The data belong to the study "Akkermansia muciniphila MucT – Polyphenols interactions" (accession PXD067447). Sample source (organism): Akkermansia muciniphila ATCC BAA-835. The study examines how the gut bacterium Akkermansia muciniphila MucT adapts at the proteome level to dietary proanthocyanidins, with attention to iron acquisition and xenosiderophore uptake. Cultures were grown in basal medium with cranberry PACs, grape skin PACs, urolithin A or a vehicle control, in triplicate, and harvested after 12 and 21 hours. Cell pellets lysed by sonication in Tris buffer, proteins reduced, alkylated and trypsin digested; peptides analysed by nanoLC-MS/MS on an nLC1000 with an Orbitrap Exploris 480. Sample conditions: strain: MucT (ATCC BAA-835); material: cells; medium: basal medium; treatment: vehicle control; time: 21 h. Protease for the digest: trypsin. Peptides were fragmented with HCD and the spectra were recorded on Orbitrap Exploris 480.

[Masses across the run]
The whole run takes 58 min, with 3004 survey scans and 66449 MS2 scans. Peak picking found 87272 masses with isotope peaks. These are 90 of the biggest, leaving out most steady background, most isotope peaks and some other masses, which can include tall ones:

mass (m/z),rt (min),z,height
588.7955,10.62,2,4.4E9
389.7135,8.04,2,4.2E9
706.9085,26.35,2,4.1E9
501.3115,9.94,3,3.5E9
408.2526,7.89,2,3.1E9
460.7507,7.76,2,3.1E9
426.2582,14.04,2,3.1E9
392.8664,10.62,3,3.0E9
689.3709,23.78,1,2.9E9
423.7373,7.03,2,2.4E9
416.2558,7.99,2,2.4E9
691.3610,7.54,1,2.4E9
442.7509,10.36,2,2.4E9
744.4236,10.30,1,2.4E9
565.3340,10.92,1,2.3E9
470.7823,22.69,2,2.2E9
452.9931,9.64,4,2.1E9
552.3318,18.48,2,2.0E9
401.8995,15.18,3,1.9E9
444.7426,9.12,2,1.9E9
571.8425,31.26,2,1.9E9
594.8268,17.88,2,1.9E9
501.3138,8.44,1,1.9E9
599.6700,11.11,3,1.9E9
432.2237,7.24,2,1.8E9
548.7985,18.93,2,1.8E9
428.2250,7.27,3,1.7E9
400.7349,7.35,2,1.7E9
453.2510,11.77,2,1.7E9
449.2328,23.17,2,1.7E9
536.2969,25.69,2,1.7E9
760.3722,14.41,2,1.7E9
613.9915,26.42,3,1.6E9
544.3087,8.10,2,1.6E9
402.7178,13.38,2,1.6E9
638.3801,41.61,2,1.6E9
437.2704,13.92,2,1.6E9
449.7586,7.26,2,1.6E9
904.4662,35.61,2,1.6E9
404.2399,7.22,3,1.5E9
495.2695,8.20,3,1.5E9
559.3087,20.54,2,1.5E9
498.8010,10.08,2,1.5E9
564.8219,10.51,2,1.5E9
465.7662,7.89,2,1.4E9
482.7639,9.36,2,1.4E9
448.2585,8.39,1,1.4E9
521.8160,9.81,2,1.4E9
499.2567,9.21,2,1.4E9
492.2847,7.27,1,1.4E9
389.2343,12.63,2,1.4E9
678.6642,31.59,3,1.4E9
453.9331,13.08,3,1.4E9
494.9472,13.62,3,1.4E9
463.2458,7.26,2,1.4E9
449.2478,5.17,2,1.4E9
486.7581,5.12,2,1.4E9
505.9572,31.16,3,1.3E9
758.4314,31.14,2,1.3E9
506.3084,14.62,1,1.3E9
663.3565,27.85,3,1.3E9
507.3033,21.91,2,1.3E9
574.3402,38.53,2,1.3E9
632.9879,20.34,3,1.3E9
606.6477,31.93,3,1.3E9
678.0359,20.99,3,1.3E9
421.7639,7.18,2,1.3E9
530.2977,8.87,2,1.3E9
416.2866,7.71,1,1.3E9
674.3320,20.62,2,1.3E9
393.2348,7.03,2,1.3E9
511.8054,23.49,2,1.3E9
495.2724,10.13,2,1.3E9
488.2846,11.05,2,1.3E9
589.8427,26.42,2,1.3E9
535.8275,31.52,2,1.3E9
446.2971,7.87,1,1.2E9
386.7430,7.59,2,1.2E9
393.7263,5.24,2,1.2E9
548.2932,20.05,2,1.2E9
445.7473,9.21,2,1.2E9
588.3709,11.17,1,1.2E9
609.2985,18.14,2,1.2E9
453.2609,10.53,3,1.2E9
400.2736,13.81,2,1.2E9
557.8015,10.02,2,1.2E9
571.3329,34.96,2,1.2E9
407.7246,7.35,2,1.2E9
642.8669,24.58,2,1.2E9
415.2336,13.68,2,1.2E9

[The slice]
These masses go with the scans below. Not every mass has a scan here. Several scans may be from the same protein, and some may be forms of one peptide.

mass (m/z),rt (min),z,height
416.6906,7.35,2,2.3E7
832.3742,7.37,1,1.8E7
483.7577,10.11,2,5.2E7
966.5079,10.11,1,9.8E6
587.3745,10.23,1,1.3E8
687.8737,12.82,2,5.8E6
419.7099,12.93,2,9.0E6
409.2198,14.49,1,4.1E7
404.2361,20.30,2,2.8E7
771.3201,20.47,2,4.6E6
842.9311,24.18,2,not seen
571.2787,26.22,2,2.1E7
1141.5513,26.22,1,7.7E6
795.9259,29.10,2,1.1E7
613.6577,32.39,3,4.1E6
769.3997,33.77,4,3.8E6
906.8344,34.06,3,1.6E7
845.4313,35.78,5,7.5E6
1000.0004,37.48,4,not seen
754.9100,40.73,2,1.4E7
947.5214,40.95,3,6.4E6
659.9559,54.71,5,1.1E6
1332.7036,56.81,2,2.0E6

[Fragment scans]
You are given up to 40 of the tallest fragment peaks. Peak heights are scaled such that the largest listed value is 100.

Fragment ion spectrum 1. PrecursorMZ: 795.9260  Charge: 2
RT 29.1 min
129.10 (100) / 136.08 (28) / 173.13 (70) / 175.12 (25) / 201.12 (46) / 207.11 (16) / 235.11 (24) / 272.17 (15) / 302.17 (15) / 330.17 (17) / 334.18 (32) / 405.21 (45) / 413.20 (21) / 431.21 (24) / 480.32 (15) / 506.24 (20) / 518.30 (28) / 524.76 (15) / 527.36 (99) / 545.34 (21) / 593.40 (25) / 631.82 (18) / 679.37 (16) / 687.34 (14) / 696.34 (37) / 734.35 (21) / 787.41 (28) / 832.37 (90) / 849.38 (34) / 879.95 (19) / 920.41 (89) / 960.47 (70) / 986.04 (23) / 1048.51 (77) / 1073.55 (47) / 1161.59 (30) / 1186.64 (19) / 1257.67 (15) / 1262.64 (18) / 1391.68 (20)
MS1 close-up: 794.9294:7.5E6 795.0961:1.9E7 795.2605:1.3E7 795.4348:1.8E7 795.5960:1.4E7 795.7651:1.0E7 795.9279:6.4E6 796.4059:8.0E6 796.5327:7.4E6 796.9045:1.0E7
Peptide candidates:
1. SFVALLKGGSMNPNR (0.98)
Fragment annotation:
832.37: y8
960.47: y9
1073.55: y10
405.21: b4
334.18: b3
518.30: b5
787.41: precursor-NH3(2+)
175.12: y1
235.11: b2
1186.64: y11
207.11: a2
1257.67: y12

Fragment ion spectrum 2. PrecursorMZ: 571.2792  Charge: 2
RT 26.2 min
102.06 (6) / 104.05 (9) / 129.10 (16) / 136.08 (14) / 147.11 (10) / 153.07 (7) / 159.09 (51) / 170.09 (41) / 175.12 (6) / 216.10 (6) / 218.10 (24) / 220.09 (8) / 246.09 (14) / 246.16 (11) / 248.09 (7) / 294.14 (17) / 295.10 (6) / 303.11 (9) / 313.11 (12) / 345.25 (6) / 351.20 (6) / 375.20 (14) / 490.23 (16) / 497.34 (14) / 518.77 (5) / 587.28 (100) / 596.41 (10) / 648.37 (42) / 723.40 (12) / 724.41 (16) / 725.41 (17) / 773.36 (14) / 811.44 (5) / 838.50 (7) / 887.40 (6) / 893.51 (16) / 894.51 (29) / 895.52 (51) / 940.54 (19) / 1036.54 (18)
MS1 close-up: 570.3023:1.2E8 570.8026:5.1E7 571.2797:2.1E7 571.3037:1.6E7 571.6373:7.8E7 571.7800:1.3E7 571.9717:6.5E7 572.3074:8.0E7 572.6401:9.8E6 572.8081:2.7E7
Peptide candidates:
1. ESNYPLSFGK (0.90)
Fragment annotation:
648.37: y6
129.10: y1-H2O
136.08: imm(Y)
773.36: b7-H2O
313.11: b3-H2O
147.11: y1
102.06: a1
351.20: y3
811.44: y7
Probable co-eluting peptide: KIVGVVETNWPDEAR (3+, m/z 571.64): y1 175.12, y2 246.16, y3 375.20, y4 490.23, b5 497.34, y5 587.28, b6 596.41, y7 887.40

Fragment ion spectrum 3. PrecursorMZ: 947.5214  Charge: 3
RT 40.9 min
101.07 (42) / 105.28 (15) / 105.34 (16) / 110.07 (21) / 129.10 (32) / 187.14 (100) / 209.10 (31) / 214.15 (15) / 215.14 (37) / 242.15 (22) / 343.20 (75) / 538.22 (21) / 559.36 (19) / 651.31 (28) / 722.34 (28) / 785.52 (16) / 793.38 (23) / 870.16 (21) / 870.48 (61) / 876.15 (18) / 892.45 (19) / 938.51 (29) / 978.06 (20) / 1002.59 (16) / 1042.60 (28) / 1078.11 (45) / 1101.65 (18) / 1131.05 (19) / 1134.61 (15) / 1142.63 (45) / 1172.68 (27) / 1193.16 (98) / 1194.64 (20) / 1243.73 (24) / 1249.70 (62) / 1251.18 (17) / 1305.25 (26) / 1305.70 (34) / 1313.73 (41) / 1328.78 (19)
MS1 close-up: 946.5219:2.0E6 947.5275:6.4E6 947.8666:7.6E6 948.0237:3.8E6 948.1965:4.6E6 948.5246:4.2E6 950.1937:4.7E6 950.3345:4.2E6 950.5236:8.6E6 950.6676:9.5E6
Peptide candidates:
1. TIQLTEAEQQEIKTANEKLLGLTLR (0.90)
Fragment annotation:
187.14: a2
1193.16: y21(2+)
343.20: b3
1249.70: y22(2+)
1078.11: y19(2+)
1142.63: y20(2+)
101.07: imm(Q)
1313.73: y23(2+)
215.14: b2
1042.60: y18(2+)
242.15: IQ internal
978.06: y17(2+)
559.36: y5
1328.78: y12
876.15: y23(3+)
785.52: y7
214.15: IQ-CO internal

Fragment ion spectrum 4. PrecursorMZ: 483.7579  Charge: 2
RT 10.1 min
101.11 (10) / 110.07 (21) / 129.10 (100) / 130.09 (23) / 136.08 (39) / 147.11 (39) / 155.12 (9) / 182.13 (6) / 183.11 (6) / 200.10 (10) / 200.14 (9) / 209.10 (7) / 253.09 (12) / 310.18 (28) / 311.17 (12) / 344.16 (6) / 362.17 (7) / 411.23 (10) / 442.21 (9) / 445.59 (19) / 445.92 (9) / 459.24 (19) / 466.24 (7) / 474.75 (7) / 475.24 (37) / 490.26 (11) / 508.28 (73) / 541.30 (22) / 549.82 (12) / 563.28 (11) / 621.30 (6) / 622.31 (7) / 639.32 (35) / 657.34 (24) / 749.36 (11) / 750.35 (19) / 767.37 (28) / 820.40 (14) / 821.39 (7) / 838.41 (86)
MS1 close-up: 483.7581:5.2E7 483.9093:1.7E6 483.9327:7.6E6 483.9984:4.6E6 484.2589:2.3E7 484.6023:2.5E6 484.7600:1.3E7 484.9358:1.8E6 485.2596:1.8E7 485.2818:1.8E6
Peptide candidates:
1. KAQMPTYK (0.99)
Fragment annotation:
129.10: y1-H2O
838.41: y7
508.28: y4
147.11: y1
136.08: imm(Y)
475.24: precursor-NH3(2+)
639.32: y5
767.37: y6
310.18: y2
657.34: b6
130.09: y1-NH3
459.24: b4
750.35: y6-NH3
820.40: b7
311.17: b3-NH3
490.26: y4-H2O
749.36: y6-H2O
200.10: AQ internal
411.23: y3
101.11: a1
200.14: b2
442.21: b4-NH3
474.75: precursor-H2O(2+)
362.17: PTY internal
344.16: PTY-H2O internal
183.11: b2-NH3
182.13: b2-H2O

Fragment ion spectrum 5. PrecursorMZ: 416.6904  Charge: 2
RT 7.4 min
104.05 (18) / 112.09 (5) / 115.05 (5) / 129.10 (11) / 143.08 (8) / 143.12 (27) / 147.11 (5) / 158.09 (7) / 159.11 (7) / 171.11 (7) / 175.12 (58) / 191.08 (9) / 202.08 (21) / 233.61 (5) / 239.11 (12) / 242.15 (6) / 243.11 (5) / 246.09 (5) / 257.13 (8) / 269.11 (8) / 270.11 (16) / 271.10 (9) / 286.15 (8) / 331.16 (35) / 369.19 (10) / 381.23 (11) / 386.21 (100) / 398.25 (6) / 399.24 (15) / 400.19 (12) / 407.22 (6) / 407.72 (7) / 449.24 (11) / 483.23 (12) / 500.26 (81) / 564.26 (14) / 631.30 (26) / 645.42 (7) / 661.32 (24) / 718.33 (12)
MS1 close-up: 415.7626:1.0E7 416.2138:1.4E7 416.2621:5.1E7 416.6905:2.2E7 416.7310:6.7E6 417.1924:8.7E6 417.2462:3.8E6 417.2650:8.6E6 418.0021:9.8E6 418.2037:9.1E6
Peptide candidates:
1. GGSMNPNR (0.99)
Fragment annotation:
386.21: y3
500.26: y4
175.12: y1
631.30: y5
202.08: b3
104.05: imm(M)
718.33: y6
483.23: y4-NH3
369.19: y3-NH3
158.09: y1-NH3
112.09: imm(R-NH3)
115.05: b2
246.09: MN internal

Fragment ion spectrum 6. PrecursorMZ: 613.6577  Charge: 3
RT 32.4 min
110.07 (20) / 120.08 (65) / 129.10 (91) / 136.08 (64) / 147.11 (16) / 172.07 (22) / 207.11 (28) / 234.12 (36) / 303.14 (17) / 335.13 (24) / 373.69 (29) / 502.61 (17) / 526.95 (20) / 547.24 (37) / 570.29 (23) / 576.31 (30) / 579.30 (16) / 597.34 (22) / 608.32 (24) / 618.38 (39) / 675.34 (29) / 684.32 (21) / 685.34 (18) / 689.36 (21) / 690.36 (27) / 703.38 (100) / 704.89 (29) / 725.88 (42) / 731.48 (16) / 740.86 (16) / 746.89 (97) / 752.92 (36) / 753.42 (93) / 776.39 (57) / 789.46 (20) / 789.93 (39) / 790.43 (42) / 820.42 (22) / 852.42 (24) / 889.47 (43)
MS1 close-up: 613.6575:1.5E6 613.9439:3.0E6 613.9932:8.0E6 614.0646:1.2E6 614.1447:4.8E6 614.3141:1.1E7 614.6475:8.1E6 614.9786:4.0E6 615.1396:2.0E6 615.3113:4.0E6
Peptide candidates:
1. NGYPPIAEAIKHWQSK (0.70)
2. another sequence or form (0.30)
Fragment annotation:
129.10: y1-H2O
136.08: imm(Y)
752.92: y13(2+)
335.13: b3
172.07: b2
110.07: imm(H)
685.34: y5
147.11: y1
Probable co-eluting peptide: NFKAEVYVLTKEEGGR (3+, m/z 613.99): y5 547.24, y6 675.34, b6 689.36, y7 776.39, b7 852.42, y8 889.47

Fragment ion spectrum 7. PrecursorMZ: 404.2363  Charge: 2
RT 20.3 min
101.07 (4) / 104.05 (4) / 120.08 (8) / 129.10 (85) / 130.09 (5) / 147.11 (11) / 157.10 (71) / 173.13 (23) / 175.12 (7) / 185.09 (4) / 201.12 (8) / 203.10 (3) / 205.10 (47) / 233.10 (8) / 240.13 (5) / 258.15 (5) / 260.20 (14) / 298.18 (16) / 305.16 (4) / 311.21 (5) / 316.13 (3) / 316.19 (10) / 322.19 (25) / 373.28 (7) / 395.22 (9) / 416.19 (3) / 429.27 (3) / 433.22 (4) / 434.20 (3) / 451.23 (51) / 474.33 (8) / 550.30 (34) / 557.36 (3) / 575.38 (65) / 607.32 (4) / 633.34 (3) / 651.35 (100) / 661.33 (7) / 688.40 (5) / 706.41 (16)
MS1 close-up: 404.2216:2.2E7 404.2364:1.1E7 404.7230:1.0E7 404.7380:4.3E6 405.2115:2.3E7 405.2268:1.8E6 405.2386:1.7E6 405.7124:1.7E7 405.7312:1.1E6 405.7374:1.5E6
Peptide candidates:
1. TMTTLLK (0.99)
Fragment annotation:
129.10: y1-H2O
575.38: y5
205.10: a2
706.41: y6
298.18: TTL-H2O internal
260.20: y2
147.11: y1
316.19: TTL internal
233.10: b2
474.33: y4
373.28: y3
130.09: y1-NH3
688.40: y6-H2O
104.05: imm(M)
429.27: TTLL internal
557.36: y5-H2O
316.13: b3-H2O
Probable co-eluting peptide: GVTVEFR (2+, m/z 404.22): b2 157.10, y1 175.12, b3 258.15, y2 322.19, y3 451.23, y4 550.30, y5 651.35

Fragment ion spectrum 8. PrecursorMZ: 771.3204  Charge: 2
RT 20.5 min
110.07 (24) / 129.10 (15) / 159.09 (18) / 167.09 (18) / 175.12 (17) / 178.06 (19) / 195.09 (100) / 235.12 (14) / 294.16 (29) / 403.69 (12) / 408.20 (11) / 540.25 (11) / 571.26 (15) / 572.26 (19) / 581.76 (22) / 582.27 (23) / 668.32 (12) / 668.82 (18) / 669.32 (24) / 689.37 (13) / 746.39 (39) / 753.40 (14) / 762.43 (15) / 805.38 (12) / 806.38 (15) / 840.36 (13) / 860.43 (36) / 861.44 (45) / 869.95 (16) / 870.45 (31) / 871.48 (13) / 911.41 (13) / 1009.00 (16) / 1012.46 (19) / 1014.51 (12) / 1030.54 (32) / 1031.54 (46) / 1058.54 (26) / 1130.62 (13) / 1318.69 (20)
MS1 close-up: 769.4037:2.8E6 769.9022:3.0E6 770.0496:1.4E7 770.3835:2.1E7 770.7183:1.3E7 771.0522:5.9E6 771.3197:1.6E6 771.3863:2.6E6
Peptide candidates:
1. NDDGQTAYDFHMK (0.90)
Fragment annotation:
110.07: imm(H)
1012.46: y8
129.10: y1-H2O
911.41: y7
840.36: y6
Probable co-eluting peptide: GHVNYPHWSTVGLNGGGGGTGKR (3+, m/z 770.05): y1 175.12, b2 195.09, b3 294.16, b4 408.20, b5 571.26, b6 668.32, y8 689.37, y9 746.39, b7 805.38, y10 860.43, y12 1030.54

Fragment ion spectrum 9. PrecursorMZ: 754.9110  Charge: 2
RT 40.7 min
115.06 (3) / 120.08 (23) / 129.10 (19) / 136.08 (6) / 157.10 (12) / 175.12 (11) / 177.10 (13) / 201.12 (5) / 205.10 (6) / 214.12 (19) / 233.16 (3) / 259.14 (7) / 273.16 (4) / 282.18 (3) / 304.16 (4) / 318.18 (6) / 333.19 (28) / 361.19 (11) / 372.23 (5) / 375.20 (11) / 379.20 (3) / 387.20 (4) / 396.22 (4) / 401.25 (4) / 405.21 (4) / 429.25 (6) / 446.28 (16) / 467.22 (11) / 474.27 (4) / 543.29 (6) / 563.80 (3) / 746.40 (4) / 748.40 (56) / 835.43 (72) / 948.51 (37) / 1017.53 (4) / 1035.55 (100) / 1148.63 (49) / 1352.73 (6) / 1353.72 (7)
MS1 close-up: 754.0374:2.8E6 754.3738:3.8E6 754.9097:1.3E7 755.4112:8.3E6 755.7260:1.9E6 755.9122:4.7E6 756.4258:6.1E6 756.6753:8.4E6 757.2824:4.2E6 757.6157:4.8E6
Peptide candidates:
1. GVGFLSLSPAIYER (0.99)
Fragment annotation:
1035.55: y9
835.43: y7
748.40: y6
1148.63: y10
948.51: y8
333.19: a4
120.08: imm(F)
214.12: b3
129.10: a2
446.28: a5
177.10: GF-CO internal
157.10: b2
467.22: y3
361.19: b4
175.12: y1
1353.72: y12 iso1
136.08: imm(Y)
1352.73: y12
205.10: GF internal
543.29: b6-H2O
318.18: GFL internal
201.12: LS internal
474.27: b5
746.40: precursor-NH3(2+)
1017.53: y9-H2O
405.21: GFLS internal
304.16: y2
282.18: PAI internal

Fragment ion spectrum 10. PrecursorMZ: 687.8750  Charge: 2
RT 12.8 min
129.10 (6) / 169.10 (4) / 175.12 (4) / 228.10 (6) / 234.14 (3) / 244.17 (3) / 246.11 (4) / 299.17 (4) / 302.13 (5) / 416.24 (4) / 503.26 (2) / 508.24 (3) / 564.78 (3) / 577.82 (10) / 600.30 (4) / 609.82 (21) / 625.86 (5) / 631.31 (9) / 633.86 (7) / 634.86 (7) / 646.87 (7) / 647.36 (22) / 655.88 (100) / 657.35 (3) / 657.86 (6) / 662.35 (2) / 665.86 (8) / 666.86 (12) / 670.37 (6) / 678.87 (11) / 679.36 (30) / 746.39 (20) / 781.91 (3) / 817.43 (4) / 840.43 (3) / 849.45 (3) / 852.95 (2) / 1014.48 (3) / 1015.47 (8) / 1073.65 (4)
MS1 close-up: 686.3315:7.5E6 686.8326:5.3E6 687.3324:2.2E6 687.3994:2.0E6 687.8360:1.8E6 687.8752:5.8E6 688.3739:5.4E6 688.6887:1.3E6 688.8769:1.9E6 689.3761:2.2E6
Peptide candidates:
1. KMRGTARAAQER (0.60)
2. another sequence or form (0.40)
Fragment annotation:
679.36: precursor-NH3(2+)
678.87: precursor-H2O(2+)
175.12: y1
416.24: b3
503.26: y4

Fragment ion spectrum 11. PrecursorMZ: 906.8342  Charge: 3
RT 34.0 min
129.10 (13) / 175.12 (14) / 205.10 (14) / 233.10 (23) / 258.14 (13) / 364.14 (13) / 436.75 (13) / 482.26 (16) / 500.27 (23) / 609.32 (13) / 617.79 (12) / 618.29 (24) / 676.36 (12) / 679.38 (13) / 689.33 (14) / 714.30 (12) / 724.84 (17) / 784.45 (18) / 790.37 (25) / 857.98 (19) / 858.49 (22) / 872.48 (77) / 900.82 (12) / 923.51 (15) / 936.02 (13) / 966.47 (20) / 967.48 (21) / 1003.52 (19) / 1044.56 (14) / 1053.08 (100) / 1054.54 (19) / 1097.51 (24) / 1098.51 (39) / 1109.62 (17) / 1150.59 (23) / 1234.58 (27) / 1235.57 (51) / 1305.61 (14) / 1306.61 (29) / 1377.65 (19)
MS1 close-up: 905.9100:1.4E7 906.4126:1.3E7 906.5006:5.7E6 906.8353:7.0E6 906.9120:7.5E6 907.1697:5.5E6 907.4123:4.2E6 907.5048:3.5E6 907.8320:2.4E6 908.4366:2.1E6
Peptide candidates:
1. LGSLELPHGRVPTPIFMPVGTQGSVK isolated at M+1 (0.90)
Fragment annotation:
1053.08: y20(2+)
872.48: y9
500.27: b5
1150.59: y11
858.49: b16(2+) iso1
1003.52: y10
857.98: b16(2+)
784.45: b15(2+)
1109.62: y21(2+)
482.26: b5-H2O
923.51: b17(2+)
1044.56: y20-NH3(2+)
258.14: b3
679.38: b13(2+)
436.75: y9(2+)
936.02: y18(2+)
129.10: y1-H2O
676.36: y7
900.82: precursor-NH3(3+)
Probable co-eluting peptide: TMMAAAHMDEIGFMVR (2+, m/z 905.91): y1 175.12, b2 233.10, b3 364.14, y5 609.32, y8 966.47, y9 1097.51, y10 1234.58, y11 1305.61

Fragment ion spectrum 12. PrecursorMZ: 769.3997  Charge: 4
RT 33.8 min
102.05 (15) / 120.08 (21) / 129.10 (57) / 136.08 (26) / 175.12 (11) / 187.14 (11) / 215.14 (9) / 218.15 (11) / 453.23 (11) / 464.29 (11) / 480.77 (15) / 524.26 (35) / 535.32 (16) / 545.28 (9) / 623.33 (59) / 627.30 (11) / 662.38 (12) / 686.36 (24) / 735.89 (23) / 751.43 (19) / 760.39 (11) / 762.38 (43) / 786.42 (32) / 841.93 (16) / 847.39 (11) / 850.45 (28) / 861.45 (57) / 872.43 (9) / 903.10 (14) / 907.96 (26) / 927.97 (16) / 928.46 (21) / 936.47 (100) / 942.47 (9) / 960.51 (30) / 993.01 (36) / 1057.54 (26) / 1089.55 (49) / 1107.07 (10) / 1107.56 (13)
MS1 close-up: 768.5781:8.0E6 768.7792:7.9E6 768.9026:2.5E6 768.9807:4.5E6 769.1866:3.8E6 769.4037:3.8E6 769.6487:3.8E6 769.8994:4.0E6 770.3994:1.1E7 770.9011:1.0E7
Peptide candidates: none found

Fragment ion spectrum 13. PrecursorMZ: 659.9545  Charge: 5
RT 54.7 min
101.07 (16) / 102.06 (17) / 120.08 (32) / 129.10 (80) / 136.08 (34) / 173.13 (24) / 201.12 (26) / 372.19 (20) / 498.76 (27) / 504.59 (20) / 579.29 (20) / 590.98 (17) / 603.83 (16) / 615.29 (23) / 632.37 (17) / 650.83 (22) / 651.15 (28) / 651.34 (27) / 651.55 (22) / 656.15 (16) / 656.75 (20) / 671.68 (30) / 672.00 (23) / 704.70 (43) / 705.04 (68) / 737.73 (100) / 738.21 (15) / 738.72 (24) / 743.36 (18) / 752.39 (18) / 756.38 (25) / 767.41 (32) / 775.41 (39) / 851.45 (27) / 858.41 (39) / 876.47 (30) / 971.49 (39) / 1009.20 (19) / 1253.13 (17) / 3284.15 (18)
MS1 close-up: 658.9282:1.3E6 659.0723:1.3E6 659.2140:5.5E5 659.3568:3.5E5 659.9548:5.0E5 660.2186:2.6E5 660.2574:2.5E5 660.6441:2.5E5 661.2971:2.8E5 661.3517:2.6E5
Peptide candidates: unidentified

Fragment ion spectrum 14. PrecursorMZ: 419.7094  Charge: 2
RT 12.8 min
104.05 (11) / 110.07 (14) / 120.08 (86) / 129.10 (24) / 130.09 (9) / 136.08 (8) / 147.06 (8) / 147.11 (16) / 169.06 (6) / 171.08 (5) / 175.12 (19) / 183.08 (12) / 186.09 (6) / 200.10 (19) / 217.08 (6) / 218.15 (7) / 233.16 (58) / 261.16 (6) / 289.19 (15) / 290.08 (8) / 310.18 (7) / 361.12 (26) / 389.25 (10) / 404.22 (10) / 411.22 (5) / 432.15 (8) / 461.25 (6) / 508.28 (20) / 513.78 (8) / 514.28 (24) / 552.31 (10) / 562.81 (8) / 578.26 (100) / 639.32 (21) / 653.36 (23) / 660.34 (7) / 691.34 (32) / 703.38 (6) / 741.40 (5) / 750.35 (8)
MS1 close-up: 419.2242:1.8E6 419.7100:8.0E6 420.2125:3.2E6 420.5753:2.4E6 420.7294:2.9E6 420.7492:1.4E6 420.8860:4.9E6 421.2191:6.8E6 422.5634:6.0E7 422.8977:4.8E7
Against scan 4, the neutral mass is about 128.10 Da lighter. The peaks in common include that scan's y1, y2, y3, y4 and y5.
Peptide candidates:
1. AQMPTYK (0.99)
Fragment annotation:
129.10: y1-H2O
639.32: y5
508.28: y4
200.10: b2
147.11: y1
183.08: b2-NH3
104.05: imm(M)
130.09: y1-NH3
750.35: y6-NH3
136.08: imm(Y)
310.18: y2
411.22: y3

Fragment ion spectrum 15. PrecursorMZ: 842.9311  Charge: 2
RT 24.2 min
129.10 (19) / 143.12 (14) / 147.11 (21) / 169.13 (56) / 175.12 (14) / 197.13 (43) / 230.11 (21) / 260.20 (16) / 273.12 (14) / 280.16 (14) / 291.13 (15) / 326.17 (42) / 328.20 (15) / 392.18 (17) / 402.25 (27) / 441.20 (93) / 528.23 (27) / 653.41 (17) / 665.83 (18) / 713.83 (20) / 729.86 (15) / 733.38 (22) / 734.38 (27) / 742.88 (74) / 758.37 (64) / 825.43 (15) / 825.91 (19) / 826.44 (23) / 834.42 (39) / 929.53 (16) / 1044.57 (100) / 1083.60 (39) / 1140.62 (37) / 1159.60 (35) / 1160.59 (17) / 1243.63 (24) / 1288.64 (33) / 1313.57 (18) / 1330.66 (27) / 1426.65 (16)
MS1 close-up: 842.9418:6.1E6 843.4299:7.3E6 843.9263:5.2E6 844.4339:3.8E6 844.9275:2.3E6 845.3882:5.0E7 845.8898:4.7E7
Peptide candidates: unknown

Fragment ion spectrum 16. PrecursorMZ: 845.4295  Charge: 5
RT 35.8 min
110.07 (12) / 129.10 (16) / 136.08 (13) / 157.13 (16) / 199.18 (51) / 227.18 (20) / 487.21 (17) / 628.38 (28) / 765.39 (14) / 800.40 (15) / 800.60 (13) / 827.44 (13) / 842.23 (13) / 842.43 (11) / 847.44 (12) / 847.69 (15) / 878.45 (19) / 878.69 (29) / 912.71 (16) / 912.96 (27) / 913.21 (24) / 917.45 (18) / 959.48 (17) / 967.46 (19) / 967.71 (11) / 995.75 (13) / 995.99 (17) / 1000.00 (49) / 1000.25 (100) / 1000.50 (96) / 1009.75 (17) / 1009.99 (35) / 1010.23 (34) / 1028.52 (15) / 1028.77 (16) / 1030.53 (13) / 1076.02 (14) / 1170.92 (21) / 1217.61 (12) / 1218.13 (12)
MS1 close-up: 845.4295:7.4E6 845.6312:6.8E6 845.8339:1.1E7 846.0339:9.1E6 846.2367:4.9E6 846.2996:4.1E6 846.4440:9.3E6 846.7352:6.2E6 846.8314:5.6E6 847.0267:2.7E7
Peptide candidates:
1. LIYWHPDQKFELFNLKEDISEEHNLAEQQPERVK (0.60)
2. another sequence or form (0.40)
Fragment annotation:
199.18: a2
628.38: y5
1170.92: y29(3+)
227.18: b2
129.10: y1-H2O
1028.52: b16-NH3(2+)
1076.02: y18(2+)
136.08: imm(Y)
110.07: imm(H)

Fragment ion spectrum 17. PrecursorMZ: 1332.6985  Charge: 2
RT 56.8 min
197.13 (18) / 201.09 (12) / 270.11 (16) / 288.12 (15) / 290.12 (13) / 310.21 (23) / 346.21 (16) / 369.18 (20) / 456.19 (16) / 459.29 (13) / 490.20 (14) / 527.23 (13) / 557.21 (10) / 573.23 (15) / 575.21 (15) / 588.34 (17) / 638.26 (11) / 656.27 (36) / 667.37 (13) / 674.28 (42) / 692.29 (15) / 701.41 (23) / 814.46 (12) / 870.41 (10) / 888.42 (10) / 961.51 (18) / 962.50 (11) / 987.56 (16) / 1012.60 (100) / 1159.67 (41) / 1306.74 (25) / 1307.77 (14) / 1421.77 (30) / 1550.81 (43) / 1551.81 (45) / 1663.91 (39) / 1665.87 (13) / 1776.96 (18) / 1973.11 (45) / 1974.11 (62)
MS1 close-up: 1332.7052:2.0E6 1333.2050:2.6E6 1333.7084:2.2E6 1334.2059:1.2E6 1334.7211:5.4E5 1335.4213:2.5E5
Peptide candidates:
1. AESVCTTPVIIEDFFPTILEIAGAK (0.99)
Fragment annotation:
1012.60: y10
1974.11: y18 iso1
1973.11: y18
1551.81: y14 iso1
1550.81: y14
674.28: b7-H2O
1159.67: y11
1663.91: y15
1421.77: y13
1306.74: y12
701.41: y7
310.21: PVI internal
369.18: b4-H2O
1776.96: y16
197.13: PV internal
588.34: y6
346.21: y4
270.11: b3-H2O
288.12: b3
692.29: b7
490.20: b5
459.29: y5
667.37: PVIIED internal
290.12: SVC internal
201.09: b2
870.41: b9-H2O

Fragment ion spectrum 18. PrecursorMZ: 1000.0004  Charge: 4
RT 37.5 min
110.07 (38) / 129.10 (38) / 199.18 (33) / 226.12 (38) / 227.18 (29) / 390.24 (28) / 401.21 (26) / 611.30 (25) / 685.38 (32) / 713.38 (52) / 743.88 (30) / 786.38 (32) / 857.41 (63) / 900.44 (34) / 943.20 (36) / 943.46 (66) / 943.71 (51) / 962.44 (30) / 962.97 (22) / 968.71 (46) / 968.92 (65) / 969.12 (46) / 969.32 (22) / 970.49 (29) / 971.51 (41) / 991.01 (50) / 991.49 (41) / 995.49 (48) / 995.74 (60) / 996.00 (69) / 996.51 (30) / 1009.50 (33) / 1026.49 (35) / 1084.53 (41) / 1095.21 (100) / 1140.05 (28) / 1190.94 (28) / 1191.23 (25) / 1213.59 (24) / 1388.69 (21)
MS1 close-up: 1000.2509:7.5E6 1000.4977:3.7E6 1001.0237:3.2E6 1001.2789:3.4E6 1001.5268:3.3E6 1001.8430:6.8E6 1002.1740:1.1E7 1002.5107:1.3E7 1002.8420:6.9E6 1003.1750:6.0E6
Peptide candidates:
1. LIYWHPDQKFELFNLKEDISEEHNLAEQQPER isolated at M+1 (0.90)
Fragment annotation:
1095.21: y27(3+)
996.00: precursor-NH3(4+) iso2
943.46: y30(4+) iso1
857.41: y7
995.74: precursor-NH3(4+) iso1
713.38: b5
943.71: y30(4+) iso2
995.49: precursor-NH3(4+)
1084.53: y9
110.07: imm(H)
226.12: QP internal
943.20: y30(4+)
1026.49: y17(2+)
1009.50: b24(3+)
199.18: a2
786.38: y6
685.38: a5
962.44: y16(2+)
227.18: b2
970.49: y8
1140.05: y19(2+)
390.24: b3
401.21: y3
611.30: y10(2+)
1213.59: y20(2+)

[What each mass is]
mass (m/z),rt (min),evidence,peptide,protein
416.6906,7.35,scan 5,GGSMNPNR,Sulfatase (B2UML7)
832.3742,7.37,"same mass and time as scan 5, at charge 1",GGSMNPNR,Sulfatase (B2UML7)
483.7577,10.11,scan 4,KAQMPTYK,Sulfatase (B2UML7)
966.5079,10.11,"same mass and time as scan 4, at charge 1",KAQMPTYK,Sulfatase (B2UML7)
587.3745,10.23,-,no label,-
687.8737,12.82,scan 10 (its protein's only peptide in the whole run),KMRGTARAAQER (uncertain),"Uncharacterized protein (A0A6N2RC75), if the peptide is right (rests on one peptide)"
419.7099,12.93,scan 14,AQMPTYK,Sulfatase (B2UML7)
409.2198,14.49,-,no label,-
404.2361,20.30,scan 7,TMTTLLK,Sulfatase (B2UML7)
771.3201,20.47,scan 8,NDDGQTAYDFHMK,Ankyrin (B2UNE4)
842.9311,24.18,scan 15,no label,-
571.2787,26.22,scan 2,ESNYPLSFGK,Sulfatase (B2UML7)
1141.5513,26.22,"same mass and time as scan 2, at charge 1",ESNYPLSFGK,Sulfatase (B2UML7)
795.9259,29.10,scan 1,SFVALLKGGSMNPNR,Sulfatase (B2UML7)
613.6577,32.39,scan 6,NGYPPIAEAIKHWQSK (uncertain),"Ankyrin (B2UNE4), if the peptide is right"
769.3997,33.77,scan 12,no label,-
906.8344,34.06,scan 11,LGSLELPHGRVPTPIFMPVGTQGSVK isolated at M+1,tgt
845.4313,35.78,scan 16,LIYWHPDQKFELFNLKEDISEEHNLAEQQPERVK (uncertain),"Sulfatase (B2UML7), if the peptide is right"
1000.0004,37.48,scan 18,LIYWHPDQKFELFNLKEDISEEHNLAEQQPER isolated at M+1,Sulfatase (B2UML7)
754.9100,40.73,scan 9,GVGFLSLSPAIYER,Ankyrin (B2UNE4)
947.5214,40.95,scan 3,TIQLTEAEQQEIKTANEKLLGLTLR,Ankyrin (B2UNE4)
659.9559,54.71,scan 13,no label,-
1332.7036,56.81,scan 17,AESVCTTPVIIEDFFPTILEIAGAK,Sulfatase (B2UML7)

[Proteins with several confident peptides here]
- Scans 1, 2, 4, 5, 7, 14, 17 and 18: 8 peptides of Sulfatase (Amuc_1755, B2UML7). These scans cover residues 371-380, 402-426, 438-452, 485-516, 523-529 and 532-539 of its 562 residues. Scan 16 may belong here too.
- Scans 3, 8 and 9: 3 peptides of Ankyrin (Amuc_0418, B2UNE4). These scans cover residues 28-52, 223-236 and 317-329 of its 352 residues. Scan 6 may belong here too.